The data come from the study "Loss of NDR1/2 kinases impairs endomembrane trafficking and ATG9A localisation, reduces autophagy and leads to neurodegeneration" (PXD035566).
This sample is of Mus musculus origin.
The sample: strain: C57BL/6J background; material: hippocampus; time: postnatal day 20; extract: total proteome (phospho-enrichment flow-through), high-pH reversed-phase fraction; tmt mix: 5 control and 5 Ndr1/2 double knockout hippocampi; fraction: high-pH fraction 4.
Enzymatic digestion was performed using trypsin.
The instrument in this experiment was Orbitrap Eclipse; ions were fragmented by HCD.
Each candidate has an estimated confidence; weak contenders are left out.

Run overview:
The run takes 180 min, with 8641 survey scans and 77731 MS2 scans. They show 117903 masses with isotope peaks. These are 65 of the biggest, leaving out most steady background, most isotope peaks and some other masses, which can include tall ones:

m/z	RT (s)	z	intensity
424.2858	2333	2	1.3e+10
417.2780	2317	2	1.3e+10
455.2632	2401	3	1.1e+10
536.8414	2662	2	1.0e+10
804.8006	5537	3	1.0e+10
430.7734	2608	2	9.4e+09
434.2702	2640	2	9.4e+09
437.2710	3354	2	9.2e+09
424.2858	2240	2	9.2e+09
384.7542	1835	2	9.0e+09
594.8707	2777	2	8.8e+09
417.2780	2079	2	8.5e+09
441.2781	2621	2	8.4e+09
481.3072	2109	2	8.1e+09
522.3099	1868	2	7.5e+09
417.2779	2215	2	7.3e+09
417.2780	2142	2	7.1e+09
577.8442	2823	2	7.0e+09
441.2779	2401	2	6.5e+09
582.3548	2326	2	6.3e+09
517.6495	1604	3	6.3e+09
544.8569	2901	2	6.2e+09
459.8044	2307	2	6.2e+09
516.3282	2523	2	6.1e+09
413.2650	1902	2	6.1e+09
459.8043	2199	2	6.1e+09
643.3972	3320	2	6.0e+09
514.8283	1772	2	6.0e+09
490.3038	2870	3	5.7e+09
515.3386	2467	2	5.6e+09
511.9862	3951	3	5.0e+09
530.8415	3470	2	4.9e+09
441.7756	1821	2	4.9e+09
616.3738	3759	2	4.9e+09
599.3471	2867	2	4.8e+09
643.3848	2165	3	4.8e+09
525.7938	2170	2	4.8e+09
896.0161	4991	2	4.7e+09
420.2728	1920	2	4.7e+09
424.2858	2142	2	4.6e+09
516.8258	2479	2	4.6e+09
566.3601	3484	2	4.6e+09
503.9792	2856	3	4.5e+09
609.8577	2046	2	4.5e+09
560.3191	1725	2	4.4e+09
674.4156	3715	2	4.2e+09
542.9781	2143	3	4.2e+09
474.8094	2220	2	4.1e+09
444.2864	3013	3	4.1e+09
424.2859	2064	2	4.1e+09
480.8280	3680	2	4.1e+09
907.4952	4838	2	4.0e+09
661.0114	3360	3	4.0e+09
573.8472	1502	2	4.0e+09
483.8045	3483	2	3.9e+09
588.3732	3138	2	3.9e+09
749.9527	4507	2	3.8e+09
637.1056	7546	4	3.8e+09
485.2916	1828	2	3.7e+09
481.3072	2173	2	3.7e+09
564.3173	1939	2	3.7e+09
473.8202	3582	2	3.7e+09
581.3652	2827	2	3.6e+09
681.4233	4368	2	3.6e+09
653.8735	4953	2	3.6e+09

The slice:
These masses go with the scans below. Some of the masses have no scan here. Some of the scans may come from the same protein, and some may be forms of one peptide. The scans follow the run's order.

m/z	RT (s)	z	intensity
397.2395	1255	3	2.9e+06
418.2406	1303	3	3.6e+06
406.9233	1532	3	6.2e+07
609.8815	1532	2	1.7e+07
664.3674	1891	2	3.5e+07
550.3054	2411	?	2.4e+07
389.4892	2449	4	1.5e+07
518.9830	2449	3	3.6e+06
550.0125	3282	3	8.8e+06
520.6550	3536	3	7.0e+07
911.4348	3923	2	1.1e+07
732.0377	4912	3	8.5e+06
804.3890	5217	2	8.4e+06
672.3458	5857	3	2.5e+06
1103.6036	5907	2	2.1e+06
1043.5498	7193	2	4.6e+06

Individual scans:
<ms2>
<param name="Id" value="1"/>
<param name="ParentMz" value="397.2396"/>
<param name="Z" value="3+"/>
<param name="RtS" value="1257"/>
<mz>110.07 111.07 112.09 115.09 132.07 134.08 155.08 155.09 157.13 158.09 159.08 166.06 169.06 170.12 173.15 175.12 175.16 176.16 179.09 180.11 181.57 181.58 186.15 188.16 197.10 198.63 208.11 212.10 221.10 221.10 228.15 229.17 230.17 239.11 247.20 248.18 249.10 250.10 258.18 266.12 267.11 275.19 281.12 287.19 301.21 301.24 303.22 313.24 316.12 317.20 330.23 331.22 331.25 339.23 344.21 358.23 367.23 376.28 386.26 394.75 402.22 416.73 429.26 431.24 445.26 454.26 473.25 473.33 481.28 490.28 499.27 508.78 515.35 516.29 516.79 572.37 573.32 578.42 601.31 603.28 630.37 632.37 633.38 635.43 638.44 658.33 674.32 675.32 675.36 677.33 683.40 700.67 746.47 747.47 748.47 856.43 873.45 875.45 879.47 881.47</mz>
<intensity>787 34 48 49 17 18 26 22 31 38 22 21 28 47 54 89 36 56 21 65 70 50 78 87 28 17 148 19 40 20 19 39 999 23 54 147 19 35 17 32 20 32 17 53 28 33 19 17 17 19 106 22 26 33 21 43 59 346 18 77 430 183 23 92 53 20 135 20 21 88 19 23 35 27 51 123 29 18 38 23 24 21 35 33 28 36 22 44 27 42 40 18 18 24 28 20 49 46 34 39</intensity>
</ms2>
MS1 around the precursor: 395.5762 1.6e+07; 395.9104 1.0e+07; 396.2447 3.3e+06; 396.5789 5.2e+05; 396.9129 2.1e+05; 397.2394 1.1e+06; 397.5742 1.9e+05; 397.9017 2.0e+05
Explained peaks: 112.09 [immonium R-NH3], 230.17 [whole tag], 258.18 [y2-NH3^2], 287.19 [b1], 376.28 [y1], 394.75 [y5^2], 402.22 [b2], 445.26 [a3], 473.25 [b3], 515.35 [y2-NH3], 572.37 [y3-NH3], 573.32 [a4], 601.31 [b4], 658.33 [b5]
Possible sequences: {"[TMT6plex]-GDAQGRK[TMT6plex]": "favoured"}
From: 2-oxoglutarate dehydrogenase-like, mitochondrial (Ogdhl, B2RXT3), if the peptide is right

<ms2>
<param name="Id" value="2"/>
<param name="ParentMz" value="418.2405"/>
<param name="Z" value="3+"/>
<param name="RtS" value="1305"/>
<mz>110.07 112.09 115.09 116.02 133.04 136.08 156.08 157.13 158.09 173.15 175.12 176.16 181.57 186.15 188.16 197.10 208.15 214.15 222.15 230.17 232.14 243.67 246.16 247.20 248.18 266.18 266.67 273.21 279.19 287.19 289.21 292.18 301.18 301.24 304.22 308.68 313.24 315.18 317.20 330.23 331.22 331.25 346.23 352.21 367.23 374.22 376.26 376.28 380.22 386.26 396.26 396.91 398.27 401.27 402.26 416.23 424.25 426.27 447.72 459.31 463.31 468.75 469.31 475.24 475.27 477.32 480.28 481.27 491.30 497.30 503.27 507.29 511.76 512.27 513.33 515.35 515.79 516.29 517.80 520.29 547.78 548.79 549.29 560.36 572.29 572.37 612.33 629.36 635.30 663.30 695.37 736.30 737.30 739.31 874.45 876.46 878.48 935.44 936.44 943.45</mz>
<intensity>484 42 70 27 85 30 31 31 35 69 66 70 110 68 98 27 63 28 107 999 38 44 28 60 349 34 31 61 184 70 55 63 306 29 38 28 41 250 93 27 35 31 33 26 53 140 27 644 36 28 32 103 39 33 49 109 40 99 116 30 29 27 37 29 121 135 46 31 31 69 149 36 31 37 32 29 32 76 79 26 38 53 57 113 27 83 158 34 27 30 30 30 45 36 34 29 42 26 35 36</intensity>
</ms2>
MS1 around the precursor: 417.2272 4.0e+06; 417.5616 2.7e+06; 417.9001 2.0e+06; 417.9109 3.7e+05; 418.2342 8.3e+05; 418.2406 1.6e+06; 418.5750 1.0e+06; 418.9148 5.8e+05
Explained peaks: 112.09 [immonium R-NH3], 222.15 [b2^2], 230.17 [whole tag], 287.19 [b1], 315.18 [b4^2], 376.28 [y1], 396.91 [p-CH4SO^3], 426.27 [b2-NH3], 459.31 [y2-H2O], 477.32 [y2], 497.30 [b3-NH3], 560.36 [y3-CH4SO], 612.33 [b4-NH3], 629.36 [b4]
Possible sequences: {"[TMT6plex]-GRADM[Oxidation]TK[TMT6plex]": "secure"}
From: 2-oxoglutarate dehydrogenase-like, mitochondrial (Ogdhl, B2RXT3)

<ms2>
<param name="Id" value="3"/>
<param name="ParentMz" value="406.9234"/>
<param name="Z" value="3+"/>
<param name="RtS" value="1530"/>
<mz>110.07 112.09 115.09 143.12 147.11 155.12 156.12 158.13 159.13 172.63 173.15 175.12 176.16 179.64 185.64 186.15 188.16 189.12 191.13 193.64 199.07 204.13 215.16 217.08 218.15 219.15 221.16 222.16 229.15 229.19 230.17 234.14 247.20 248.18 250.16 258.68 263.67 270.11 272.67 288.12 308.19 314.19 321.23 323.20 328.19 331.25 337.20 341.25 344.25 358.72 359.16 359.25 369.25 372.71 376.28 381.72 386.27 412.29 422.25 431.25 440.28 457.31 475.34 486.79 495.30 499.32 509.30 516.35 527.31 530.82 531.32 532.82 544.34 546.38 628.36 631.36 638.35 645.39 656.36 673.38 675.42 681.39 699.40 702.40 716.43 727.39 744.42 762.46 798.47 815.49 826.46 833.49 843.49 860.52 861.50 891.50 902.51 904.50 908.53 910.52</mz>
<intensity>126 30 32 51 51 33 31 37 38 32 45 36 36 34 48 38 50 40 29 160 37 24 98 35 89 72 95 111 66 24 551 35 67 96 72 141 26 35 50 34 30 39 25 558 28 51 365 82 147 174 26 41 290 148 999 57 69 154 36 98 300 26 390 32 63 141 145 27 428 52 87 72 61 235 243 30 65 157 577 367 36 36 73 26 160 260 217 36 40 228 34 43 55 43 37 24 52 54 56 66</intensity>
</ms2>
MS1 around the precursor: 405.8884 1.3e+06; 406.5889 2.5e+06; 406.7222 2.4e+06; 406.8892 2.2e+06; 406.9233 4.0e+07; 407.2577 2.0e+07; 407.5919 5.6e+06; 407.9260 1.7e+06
Explained peaks: 112.09 [immonium R-NH3], 193.64 [b1^2], 199.07 [SE-H2O internal], 217.08 [SE internal], 230.17 [whole tag], 263.67 [b3-H2O^2], 270.11 [ASE-H2O internal], 272.67 [b3^2], 288.12 [ASE internal], 328.19 [b4-H2O^2], 337.20 [b4^2], 359.16 [ASEA internal], 359.25 [y1-NH3], 372.71 [b5^2], 376.28 [y1], 386.27 [b1], 422.25 [b6^2], 440.28 [b2-NH3], 457.31 [b2], 475.34 [y2], 516.35 [a3], 527.31 [b3-NH3], 544.34 [b3], 546.38 [y3], 645.39 [a4], 656.36 [b4-NH3], 673.38 [b4], 675.42 [y4], 716.43 [a5], 727.39 [b5-NH3], 744.42 [b5], 762.46 [y5], 815.49 [a6], 826.46 [b6-NH3], 833.49 [y6], 843.49 [b6]
Possible sequences: {"[TMT6plex]-RASEAVK[TMT6plex]": "secure"}
From: Mitochondrial proton/calcium exchanger protein (Letm1, Q9Z2I0)

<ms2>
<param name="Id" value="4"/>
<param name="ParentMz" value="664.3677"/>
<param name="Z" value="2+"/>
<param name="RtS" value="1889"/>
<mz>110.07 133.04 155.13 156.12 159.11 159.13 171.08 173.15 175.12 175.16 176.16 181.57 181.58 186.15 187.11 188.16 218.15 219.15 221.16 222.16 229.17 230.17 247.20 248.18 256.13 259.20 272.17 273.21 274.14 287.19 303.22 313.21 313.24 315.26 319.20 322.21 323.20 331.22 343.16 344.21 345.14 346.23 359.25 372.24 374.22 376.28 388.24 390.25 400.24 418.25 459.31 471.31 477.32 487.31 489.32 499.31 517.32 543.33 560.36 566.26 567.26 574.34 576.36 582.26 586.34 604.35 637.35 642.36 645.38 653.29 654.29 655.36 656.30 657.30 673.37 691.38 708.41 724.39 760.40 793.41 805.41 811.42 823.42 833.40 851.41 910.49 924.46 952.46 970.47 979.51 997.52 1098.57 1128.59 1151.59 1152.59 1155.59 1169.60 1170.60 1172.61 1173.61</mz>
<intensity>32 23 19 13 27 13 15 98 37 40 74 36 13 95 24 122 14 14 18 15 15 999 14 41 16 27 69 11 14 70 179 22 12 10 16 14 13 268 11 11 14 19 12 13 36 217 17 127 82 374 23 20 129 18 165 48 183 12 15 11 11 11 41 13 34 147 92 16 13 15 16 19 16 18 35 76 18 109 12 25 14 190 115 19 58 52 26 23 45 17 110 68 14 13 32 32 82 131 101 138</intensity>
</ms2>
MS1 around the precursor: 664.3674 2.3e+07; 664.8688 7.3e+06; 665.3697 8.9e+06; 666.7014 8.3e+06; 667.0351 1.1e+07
Explained peaks: 133.04 [immonium C(cam)], 159.11 [SV-CO internal], 187.11 [SV internal], 230.17 [whole tag], 256.13 [SVS-H2O internal], 274.14 [SVS internal], 303.22 [a1], 331.22 [b1], 359.25 [y1-NH3], 376.28 [y1], 390.25 [a2], 400.24 [b2-H2O], 418.25 [b2], 459.31 [y2-H2O], 477.32 [y2], 489.32 [a3], 499.31 [b3-H2O], 517.32 [b3], 576.36 [a4], 586.34 [b4-H2O], 604.35 [b4], 637.35 [y3], 655.36 [p-H2O^2], 673.37 [b5-H2O], 691.38 [b5], 724.39 [y4], 793.41 [y5-H2O], 811.42 [y5], 823.42 [a6], 833.40 [b6-H2O], 851.41 [b6], 910.49 [y6], 924.46 [a7], 952.46 [b7], 979.51 [y7-H2O], 997.52 [y7]
Possible sequences: {"[TMT6plex]-TSVSSC[Carbamidomethyl]TK[TMT6plex]": "secure"}
From: 2-oxoglutarate dehydrogenase-like, mitochondrial (Ogdhl, B2RXT3)

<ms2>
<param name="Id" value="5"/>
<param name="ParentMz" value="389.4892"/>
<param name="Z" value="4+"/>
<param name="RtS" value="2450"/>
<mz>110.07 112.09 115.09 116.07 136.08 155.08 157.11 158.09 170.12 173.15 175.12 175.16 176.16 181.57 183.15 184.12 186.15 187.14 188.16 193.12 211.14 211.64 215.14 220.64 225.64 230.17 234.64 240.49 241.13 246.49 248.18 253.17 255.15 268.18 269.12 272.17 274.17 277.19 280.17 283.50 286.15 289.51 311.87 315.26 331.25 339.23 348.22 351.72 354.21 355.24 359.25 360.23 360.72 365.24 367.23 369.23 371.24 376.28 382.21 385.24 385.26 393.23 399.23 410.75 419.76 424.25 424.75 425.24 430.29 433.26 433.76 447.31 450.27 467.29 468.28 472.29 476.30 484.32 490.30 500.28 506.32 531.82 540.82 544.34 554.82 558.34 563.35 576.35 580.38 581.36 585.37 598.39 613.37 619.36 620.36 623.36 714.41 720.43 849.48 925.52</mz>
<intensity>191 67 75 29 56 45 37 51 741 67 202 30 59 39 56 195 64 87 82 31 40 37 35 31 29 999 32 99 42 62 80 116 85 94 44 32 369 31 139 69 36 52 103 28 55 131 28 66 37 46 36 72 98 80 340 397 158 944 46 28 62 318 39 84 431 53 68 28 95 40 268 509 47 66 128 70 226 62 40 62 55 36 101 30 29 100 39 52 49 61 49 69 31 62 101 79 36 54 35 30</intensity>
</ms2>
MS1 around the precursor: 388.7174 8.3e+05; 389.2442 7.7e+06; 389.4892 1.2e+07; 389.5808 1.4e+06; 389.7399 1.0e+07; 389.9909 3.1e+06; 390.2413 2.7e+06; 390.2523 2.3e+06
Explained peaks: 110.07 [immonium H], 112.09 [immonium R-NH3], 184.12 [b1^2], 225.64 [b2-H2O^2], 230.17 [whole tag], 234.64 [b2^2], 246.49 [b4^3], 289.51 [b5^3], 339.23 [a1], 359.25 [y1-NH3], 360.23 [b4-H2O^2], 360.72 [b4-NH3^2], 367.23 [b1], 369.23 [b4^2], 371.24 [TLR internal], 376.28 [y1], 399.23 [LRE internal], 424.75 [b5-H2O^2], 425.24 [b5-NH3^2], 430.29 [y2-NH3], 433.76 [b5^2], 447.31 [y2], 450.27 [b2-H2O], 468.28 [b2], 490.30 [b6^2], 500.28 [TLRE internal], 544.34 [y7^2], 554.82 [b7^2], 558.34 [y3-H2O], 563.35 [b3-H2O], 576.35 [y3], 581.36 [b3], 720.43 [b4-NH3], 849.48 [b5-NH3]
Possible sequences: {"[TMT6plex]-HTLRELEAK[TMT6plex]": "secure"}
From: Geranylgeranyl pyrophosphate synthase (Ggps1, Q9WTN0)

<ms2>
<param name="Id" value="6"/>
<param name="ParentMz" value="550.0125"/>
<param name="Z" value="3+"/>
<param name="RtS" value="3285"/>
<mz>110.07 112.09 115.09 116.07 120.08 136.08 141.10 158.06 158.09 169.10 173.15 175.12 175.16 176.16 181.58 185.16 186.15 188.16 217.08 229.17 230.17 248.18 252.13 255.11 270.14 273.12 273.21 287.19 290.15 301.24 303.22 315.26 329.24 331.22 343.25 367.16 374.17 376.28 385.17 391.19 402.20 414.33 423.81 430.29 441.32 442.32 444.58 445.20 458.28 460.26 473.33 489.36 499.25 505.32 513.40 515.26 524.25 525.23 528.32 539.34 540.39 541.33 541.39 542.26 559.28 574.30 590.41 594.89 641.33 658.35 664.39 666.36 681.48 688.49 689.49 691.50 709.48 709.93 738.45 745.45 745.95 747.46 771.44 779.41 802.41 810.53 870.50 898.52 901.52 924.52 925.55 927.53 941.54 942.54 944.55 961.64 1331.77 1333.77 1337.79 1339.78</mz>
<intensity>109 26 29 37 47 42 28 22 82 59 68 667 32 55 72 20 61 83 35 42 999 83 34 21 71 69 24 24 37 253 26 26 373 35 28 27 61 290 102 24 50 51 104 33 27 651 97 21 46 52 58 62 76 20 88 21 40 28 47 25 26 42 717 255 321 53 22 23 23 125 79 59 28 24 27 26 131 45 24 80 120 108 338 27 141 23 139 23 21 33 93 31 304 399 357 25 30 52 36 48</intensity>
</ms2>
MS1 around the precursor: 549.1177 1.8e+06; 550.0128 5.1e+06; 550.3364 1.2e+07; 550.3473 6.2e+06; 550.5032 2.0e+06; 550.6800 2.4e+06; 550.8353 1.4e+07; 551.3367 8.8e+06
Explained peaks: 230.17 [whole tag], 303.22 [a1], 331.22 [b1], 376.28 [y1], 423.81 [y3^2], 460.26 [b2], 574.30 [b3], 594.89 [y6^2], 802.41 [b5], 961.64 [y4]
Possible sequences: {"[TMT6plex]-TENIDIK[TMT6plex]K[TMT6plex]": "probable"}
From: Geranylgeranyl pyrophosphate synthase (Ggps1, Q9WTN0)

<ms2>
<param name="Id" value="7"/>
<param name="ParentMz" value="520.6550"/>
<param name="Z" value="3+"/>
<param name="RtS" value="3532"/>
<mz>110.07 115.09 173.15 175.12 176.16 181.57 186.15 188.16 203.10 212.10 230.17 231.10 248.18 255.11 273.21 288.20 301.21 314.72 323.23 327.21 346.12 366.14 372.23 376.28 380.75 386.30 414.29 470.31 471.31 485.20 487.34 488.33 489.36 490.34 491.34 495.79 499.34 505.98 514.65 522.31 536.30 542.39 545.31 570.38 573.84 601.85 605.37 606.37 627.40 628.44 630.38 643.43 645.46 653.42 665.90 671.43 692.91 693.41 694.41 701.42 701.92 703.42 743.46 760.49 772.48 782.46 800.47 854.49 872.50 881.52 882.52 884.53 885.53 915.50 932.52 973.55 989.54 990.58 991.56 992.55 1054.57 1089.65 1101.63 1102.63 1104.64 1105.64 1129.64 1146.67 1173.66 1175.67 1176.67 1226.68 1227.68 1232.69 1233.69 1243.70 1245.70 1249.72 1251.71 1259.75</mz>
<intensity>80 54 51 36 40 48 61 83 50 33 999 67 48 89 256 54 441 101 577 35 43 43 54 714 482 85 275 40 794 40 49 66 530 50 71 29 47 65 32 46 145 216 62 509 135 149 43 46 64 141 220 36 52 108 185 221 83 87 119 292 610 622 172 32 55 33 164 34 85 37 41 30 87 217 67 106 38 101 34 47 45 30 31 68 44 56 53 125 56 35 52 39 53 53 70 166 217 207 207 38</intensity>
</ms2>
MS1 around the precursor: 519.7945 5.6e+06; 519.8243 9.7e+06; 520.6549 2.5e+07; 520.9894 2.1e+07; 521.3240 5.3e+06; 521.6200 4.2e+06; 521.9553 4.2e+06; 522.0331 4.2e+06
Explained peaks: 203.10 [TE-CO internal], 230.17 [whole tag], 231.10 [TE internal], 273.21 [a1], 301.21 [b1], 314.72 [y3-NH3^2], 323.23 [y3^2], 346.12 [TED internal], 372.23 [y4-NH3^2], 376.28 [y1], 380.75 [y4^2], 386.30 [a2], 414.29 [b2], 471.31 [b3], 489.36 [y2], 495.79 [y6^2], 514.65 [p-H2O^3], 536.30 [b8^2], 542.39 [a4], 570.38 [b4], 573.84 [y8^2], 628.44 [y3-NH3], 630.38 [y9^2], 643.43 [a5], 645.46 [y3], 653.42 [b5-H2O], 671.43 [b5], 743.46 [y4-NH3], 760.49 [y4], 772.48 [a6], 782.46 [b6-H2O], 800.47 [b6], 872.50 [y5-NH3], 915.50 [b7], 973.55 [y6-NH3], 990.58 [y6], 1054.57 [b8-NH3], 1089.65 [y7], 1129.64 [y8-NH3], 1146.67 [y8], 1259.75 [y9]
Possible sequences: {"[TMT6plex]-ALGVTEDRLK[TMT6plex]": "secure"}
From: Mitochondrial proton/calcium exchanger protein (Letm1, Q9Z2I0)

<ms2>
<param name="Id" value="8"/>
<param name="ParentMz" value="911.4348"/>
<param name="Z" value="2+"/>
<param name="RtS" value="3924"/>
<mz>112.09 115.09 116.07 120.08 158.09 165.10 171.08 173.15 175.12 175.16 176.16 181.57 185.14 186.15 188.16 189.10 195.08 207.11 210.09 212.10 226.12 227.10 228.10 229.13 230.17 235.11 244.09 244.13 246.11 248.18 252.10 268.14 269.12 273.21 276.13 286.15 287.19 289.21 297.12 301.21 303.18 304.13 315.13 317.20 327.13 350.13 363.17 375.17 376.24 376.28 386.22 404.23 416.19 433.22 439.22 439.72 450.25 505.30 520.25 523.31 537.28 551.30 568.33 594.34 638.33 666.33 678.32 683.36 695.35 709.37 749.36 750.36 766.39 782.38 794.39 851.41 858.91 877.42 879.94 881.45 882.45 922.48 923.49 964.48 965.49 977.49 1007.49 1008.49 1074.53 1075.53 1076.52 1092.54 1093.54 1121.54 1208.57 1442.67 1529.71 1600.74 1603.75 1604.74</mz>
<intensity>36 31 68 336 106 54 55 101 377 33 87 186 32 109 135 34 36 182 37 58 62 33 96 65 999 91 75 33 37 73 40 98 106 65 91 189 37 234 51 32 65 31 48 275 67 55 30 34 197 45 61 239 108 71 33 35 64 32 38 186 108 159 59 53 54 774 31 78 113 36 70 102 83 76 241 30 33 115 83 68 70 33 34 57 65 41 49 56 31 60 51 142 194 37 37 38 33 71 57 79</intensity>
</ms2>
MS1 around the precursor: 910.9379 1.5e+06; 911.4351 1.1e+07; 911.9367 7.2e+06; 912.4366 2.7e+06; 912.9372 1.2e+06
Explained peaks: 112.09 [immonium R-NH3], 120.08 [immonium F], 158.09 [y1-NH3], 175.12 [y1], 207.11 [SF-CO internal], 226.12 [VSG-H2O internal], 228.10 [SGT-H2O internal], 230.17 [whole tag], 235.11 [SF internal], 244.09 [DQ internal], 244.13 [VSG internal], 246.11 [SGT internal], 276.13 [FQ internal], 286.15 [y2-NH3], 289.21 [a1], 303.18 [y2], 317.20 [b1], 350.13 [SFD internal], 363.17 [SFQ internal], 375.17 [QM[Oxidation]V internal], 376.24 [a2], 386.22 [b2-H2O], 404.23 [b2], 433.22 [y3-NH3], 450.25 [y3], 520.25 [y4-NH3], 523.31 [a3], 537.28 [y4], 551.30 [b3], 638.33 [a4], 666.33 [b4], 678.32 [y6-NH3], 695.35 [y6], 766.39 [a5], 782.38 [y7], 794.39 [b5], 877.42 [b6-CH4SO], 881.45 [y8], 882.45 [y8 isotope], 964.48 [y9-CH4SO], 965.49 [y9-CH4SO isotope], 1092.54 [y10-CH4SO]
Possible sequences: {"[TMT6plex]-SSFDQM[Oxidation]VSGTSFQR": "secure"}
From: 2-oxoglutarate dehydrogenase-like, mitochondrial (Ogdhl, B2RXT3)

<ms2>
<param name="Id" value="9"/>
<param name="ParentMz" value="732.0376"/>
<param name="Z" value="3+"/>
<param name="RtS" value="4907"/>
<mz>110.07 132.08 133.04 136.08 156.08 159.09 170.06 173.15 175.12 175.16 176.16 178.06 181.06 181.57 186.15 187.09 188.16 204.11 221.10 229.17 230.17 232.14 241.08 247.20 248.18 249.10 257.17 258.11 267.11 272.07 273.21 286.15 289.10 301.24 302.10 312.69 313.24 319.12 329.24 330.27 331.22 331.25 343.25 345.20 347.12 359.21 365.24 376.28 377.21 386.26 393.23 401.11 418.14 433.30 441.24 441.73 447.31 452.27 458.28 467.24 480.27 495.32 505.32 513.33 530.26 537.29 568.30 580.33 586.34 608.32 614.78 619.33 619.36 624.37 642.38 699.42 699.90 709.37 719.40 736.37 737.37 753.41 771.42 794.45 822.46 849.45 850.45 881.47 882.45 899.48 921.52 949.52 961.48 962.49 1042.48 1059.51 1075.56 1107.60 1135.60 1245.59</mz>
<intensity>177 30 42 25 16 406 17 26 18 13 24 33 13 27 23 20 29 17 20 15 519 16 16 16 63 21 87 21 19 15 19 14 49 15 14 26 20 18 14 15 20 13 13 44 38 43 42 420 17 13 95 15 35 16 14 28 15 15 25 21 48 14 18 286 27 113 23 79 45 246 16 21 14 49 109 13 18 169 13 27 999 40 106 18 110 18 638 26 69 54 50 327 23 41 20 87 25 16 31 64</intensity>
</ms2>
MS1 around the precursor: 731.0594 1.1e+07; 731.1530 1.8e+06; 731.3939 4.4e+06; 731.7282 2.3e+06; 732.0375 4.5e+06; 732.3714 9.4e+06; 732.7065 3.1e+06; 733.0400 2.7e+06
Explained peaks: 110.07 [immonium H], 133.04 [immonium C(cam)], 136.08 [immonium Y], 159.09 [immonium W], 230.17 [whole tag], 249.10 [EH-H2O internal], 257.17 [y2^2], 258.11 [QE internal], 267.11 [EH internal], 286.15 [VW internal], 289.10 [C[Carbamidomethyl]Q internal], 312.69 [y3-H2O^2], 319.12 [WC[Carbamidomethyl]-CO internal], 347.12 [WC[Carbamidomethyl] internal], 365.24 [a1], 376.28 [y1], 377.21 [y4-H2O^2], 393.23 [b1], 418.14 [C[Carbamidomethyl]QE internal], 441.24 [y5-H2O^2], 441.73 [y5-NH3^2], 452.27 [a2], 480.27 [b2], 495.32 [y2-H2O], 513.33 [y2], 530.26 [y6^2], 537.29 [b3], 580.33 [a4], 608.32 [b4], 614.78 [y7-NH3^2], 624.37 [y3-H2O], 642.38 [y3], 709.37 [a5], 737.37 [b5], 753.41 [y4-H2O], 771.42 [y4], 822.46 [a6], 850.45 [b6], 881.47 [y5-H2O], 882.45 [y5-NH3], 899.48 [y5], 921.52 [a7], 949.52 [b7], 1042.48 [y6-NH3], 1059.51 [y6], 1107.60 [a8], 1135.60 [b8], 1245.59 [y7]
Possible sequences: {"[TMT6plex]-YSGAELVWC[Carbamidomethyl]QEEHK[TMT6plex]": "secure"}
From: 2-oxoglutarate dehydrogenase-like, mitochondrial (Ogdhl, B2RXT3)

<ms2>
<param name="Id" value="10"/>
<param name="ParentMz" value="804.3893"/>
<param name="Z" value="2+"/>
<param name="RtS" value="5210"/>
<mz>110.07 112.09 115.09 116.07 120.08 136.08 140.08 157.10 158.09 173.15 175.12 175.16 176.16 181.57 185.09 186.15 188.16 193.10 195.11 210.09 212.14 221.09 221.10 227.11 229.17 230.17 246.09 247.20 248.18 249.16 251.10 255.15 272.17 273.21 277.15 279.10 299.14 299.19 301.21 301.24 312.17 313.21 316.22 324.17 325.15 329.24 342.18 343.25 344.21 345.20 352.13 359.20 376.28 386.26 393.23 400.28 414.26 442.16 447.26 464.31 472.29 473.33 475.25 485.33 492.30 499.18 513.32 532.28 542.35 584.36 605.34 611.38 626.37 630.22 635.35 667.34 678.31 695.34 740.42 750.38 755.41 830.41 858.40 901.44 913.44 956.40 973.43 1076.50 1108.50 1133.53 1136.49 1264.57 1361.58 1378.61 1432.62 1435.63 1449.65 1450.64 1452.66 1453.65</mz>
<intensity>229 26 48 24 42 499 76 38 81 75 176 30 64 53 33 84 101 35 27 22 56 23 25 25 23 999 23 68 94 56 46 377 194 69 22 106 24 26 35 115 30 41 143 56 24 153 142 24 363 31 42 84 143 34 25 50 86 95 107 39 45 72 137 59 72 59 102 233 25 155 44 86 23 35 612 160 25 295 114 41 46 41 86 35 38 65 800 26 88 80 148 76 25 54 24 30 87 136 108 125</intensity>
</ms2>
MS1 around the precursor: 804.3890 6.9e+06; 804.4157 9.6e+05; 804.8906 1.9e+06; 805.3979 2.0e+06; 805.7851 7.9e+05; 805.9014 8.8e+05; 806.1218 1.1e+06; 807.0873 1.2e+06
Explained peaks: 112.09 [immonium R-NH3], 136.08 [immonium Y], 157.10 [SP-CO internal], 158.09 [y1-NH3], 175.12 [y1], 185.09 [SP internal], 193.10 [GY-CO internal], 221.09 [GY internal], 230.17 [whole tag], 249.16 [YI-CO internal], 251.10 [YD-CO internal], 255.15 [y2-NH3], 272.17 [y2], 277.15 [YI internal], 279.10 [YD internal], 316.22 [a1], 342.18 [y3-NH3], 344.21 [b1], 352.13 [MGY internal], 359.20 [y3], 442.16 [YYD internal], 447.26 [a2], 472.29 [y4], 475.25 [b2], 499.18 [GYYD internal], 532.28 [b3], 635.35 [y5], 667.34 [a4], 678.31 [b4-NH3], 695.34 [b4], 750.38 [y6], 830.41 [a5], 858.40 [b5], 913.44 [y7], 956.40 [b6-NH3], 973.43 [b6], 1076.50 [y8], 1108.50 [a7], 1133.53 [y9], 1136.49 [b7], 1264.57 [y10]
Possible sequences: {"[TMT6plex]-NMGYYDYISPR": "secure"}
From: 2-oxoglutarate dehydrogenase-like, mitochondrial (Ogdhl, B2RXT3)

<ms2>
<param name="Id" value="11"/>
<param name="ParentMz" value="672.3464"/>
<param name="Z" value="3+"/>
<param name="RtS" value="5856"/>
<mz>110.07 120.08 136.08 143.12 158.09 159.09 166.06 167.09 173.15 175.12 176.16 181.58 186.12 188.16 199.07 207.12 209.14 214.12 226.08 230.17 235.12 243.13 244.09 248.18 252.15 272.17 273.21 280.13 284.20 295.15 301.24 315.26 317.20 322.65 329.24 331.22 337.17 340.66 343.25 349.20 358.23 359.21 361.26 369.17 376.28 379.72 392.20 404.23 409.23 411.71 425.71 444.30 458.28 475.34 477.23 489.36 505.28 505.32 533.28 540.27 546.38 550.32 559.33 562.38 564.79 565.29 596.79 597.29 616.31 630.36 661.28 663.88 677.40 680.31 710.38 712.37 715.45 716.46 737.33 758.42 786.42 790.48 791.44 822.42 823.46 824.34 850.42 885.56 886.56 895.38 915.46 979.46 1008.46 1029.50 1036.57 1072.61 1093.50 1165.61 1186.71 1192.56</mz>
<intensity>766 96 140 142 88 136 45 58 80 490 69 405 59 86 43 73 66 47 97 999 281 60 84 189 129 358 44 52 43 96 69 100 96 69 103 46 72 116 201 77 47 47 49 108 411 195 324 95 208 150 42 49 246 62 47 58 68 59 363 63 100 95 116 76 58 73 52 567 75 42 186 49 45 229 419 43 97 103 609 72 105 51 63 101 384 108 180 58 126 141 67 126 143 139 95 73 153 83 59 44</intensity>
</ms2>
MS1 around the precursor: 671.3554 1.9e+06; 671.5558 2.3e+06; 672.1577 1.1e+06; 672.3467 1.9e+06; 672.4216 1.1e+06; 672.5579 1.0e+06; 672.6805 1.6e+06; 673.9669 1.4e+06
Explained peaks: 110.07 [immonium H], 158.09 [y1-NH3], 175.12 [y1], 230.17 [whole tag], 284.20 [ILG internal], 295.15 [y2-NH3], 317.20 [b1], 392.20 [y3-NH3], 404.23 [b2], 409.23 [y3], 505.28 [a3], 533.28 [b3], 540.27 [y4], 597.29 [y5], 616.31 [b4-CH4SO], 680.31 [b4], 710.38 [y6], 737.33 [b5], 786.42 [b6-CH4SO], 822.42 [a6], 823.46 [y7], 850.42 [b6], 915.46 [b7-CH4SO], 979.46 [b7], 1029.50 [b8-CH4SO], 1036.57 [y9], 1093.50 [b8], 1165.61 [y10], 1192.56 [b9]
Possible sequences: {"[TMT6plex]-SSEM[Oxidation]GIENVILGMPHR": "secure"}
From: 2-oxoglutarate dehydrogenase-like, mitochondrial (Ogdhl, B2RXT3)

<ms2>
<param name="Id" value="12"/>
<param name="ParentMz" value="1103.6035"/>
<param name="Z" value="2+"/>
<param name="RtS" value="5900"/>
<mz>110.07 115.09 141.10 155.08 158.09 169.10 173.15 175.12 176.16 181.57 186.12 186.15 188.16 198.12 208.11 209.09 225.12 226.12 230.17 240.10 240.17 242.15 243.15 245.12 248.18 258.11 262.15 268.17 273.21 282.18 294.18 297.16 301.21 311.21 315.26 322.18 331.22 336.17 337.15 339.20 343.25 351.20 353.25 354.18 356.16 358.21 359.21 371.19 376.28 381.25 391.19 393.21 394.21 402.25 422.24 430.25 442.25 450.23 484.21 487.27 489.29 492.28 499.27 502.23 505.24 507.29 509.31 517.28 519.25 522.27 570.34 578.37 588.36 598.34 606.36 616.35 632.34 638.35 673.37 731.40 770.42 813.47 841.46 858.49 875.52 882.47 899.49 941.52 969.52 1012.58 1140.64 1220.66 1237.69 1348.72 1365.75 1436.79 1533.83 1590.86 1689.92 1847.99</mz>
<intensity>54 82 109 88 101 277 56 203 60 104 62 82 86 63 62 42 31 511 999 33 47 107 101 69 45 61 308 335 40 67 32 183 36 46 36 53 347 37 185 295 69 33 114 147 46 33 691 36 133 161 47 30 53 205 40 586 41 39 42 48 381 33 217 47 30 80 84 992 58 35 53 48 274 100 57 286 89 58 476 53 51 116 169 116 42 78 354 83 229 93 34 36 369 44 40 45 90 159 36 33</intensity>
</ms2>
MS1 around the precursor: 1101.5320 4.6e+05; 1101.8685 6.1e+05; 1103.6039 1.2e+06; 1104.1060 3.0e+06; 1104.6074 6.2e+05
Explained peaks: 141.10 [PA-CO internal], 155.08 [GP internal], 158.09 [y1-NH3], 169.10 [PA internal], 175.12 [y1], 198.12 [QP-CO internal], 226.12 [QP internal], 230.17 [whole tag], 240.10 [QE-H2O internal], 242.15 [QL internal], 245.12 [y2-NH3], 258.11 [QE internal], 262.15 [y2], 268.17 [PAV internal], 282.18 [LPA internal], 297.16 [PAQ internal], 331.22 [a1], 339.20 [PQL internal], 354.18 [QPQ internal], 359.21 [b1], 371.19 [LQE internal], 381.25 [LPAV internal], 391.19 [y3], 394.21 [PAQP internal], 402.25 [a2], 430.25 [b2], 489.29 [a3], 499.27 [b3-H2O], 502.23 [y4-NH3], 507.29 [PQLPA internal], 509.31 [PAVLQ internal], 517.28 [b3], 519.25 [y4], 522.27 [PAQPQ internal], 588.36 [a4], 598.34 [b4-H2O], 606.36 [PQLPAV internal], 616.35 [b4], 632.34 [y5], 638.35 [PAVLQE internal], 673.37 [b5], 731.40 [y6], 770.42 [b6], 813.47 [a7], 841.46 [b7], 882.47 [y8-NH3], 899.49 [y8], 941.52 [a8], 969.52 [b8], 1012.58 [y9], 1140.64 [y10], 1220.66 [y11-NH3], 1237.69 [y11], 1348.72 [y12-NH3], 1365.75 [y12], 1436.79 [y13], 1533.83 [y14], 1590.86 [y15], 1689.92 [y16], 1847.99 [y18]
Possible sequences: {"[TMT6plex]-EASVGPAQPQLPAVLQESR": "secure"}
From: 2-oxoglutarate dehydrogenase-like, mitochondrial (Ogdhl, B2RXT3)

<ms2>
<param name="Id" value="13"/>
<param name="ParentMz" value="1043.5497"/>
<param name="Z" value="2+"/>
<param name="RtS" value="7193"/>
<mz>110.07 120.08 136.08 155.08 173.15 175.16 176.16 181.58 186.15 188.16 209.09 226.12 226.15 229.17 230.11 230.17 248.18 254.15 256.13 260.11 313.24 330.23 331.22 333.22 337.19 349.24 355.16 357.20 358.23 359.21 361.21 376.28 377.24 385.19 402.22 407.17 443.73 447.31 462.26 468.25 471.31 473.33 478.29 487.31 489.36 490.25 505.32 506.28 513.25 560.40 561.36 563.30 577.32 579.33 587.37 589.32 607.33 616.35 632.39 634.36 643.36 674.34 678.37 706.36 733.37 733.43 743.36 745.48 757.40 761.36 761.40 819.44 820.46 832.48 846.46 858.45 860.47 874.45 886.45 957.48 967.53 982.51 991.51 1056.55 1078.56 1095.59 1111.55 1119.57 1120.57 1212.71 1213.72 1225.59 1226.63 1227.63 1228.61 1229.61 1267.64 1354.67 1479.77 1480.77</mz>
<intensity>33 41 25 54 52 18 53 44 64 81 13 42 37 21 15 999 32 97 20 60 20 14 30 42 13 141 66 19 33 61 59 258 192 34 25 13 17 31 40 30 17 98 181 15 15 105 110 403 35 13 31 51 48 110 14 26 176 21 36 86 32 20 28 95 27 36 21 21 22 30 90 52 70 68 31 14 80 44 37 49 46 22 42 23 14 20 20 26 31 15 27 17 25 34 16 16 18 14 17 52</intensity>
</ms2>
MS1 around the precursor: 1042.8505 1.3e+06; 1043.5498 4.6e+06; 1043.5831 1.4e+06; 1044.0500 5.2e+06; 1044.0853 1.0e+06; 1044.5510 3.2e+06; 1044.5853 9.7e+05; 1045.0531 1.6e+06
Explained peaks: 120.08 [immonium F], 230.17 [whole tag], 254.15 [PGV internal], 256.13 [TPG internal], 349.24 [a1], 376.28 [y1], 377.24 [b1], 385.19 [PGVM internal], 407.17 [MQF internal], 478.29 [a2], 487.31 [y2-H2O], 505.32 [y2], 506.28 [b2], 513.25 [PGVMQ internal], 579.33 [a3], 589.32 [b3-H2O], 607.33 [b3], 616.35 [y3-H2O], 634.36 [y3], 733.43 [y4], 761.40 [b5], 820.46 [y5], 832.48 [a6], 860.47 [b6], 967.53 [y6], 991.51 [b7], 1078.56 [y7-NH3], 1095.59 [y7], 1119.57 [b8], 1120.57 [b8 isotope], 1226.63 [y8], 1227.63 [y8 isotope], 1479.77 [y11]
Possible sequences: {"[TMT6plex]-FETPGVMQFSVEEK[TMT6plex]": "secure"}
From: 2-oxoglutarate dehydrogenase-like, mitochondrial (Ogdhl, B2RXT3)
Apparently also in the isolation window: [TMT6plex]-QLGDNEAVTQEIVGC[Carbamidomethyl]AHLENYALK[TMT6plex], 3+, precursor 1044.21. Ions: 471.31 [b2], 489.36 [y2], 560.40 [y3], 643.36 [b4], 757.40 [b5], 886.45 [b6], 957.48 [b7], 1056.55 [b8]

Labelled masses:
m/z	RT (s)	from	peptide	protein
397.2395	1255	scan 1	[TMT6plex]-GDAQGRK[TMT6plex] (uncertain)	Ogdhl, if the peptide is right
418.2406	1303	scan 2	[TMT6plex]-GRADM[Oxidation]TK[TMT6plex]	Ogdhl
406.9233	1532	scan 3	[TMT6plex]-RASEAVK[TMT6plex]	Letm1
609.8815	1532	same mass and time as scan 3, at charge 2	[TMT6plex]-RASEAVK[TMT6plex]	Letm1
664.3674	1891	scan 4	[TMT6plex]-TSVSSC[Carbamidomethyl]TK[TMT6plex]	Ogdhl
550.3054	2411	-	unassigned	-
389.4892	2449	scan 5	[TMT6plex]-HTLRELEAK[TMT6plex]	Ggps1
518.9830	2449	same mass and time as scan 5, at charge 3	[TMT6plex]-HTLRELEAK[TMT6plex]	Ggps1
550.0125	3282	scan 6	[TMT6plex]-TENIDIK[TMT6plex]K[TMT6plex]	Ggps1
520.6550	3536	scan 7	[TMT6plex]-ALGVTEDRLK[TMT6plex]	Letm1
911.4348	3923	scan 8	[TMT6plex]-SSFDQM[Oxidation]VSGTSFQR	Ogdhl
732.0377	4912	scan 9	[TMT6plex]-YSGAELVWC[Carbamidomethyl]QEEHK[TMT6plex]	Ogdhl
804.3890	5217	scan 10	[TMT6plex]-NMGYYDYISPR	Ogdhl
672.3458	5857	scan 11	[TMT6plex]-SSEM[Oxidation]GIENVILGMPHR	Ogdhl
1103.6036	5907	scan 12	[TMT6plex]-EASVGPAQPQLPAVLQESR	Ogdhl
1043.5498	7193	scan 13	[TMT6plex]-FETPGVMQFSVEEK[TMT6plex]	Ogdhl

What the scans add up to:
- Scans 2, 4, 8, 9, 10, 11, 12 and 13: 8 peptides of 2-oxoglutarate dehydrogenase-like, mitochondrial (Ogdhl, B2RXT3). These scans cover residues 80-106, 225-238, 284-299, 628-634, 856-869 and 934-958 of its 1010 residues. Scan 1 may belong here too.
- Scans 3 and 7: 2 peptides of Mitochondrial proton/calcium exchanger protein (Letm1, Q9Z2I0). These scans cover residues 385-394 and 485-491 of its 738 residues.
- Scans 5 and 6: 2 peptides of Geranylgeranyl pyrophosphate synthase (Ggps1, Q9WTN0). These scans cover residues 238-245 and 262-270 of its 300 residues.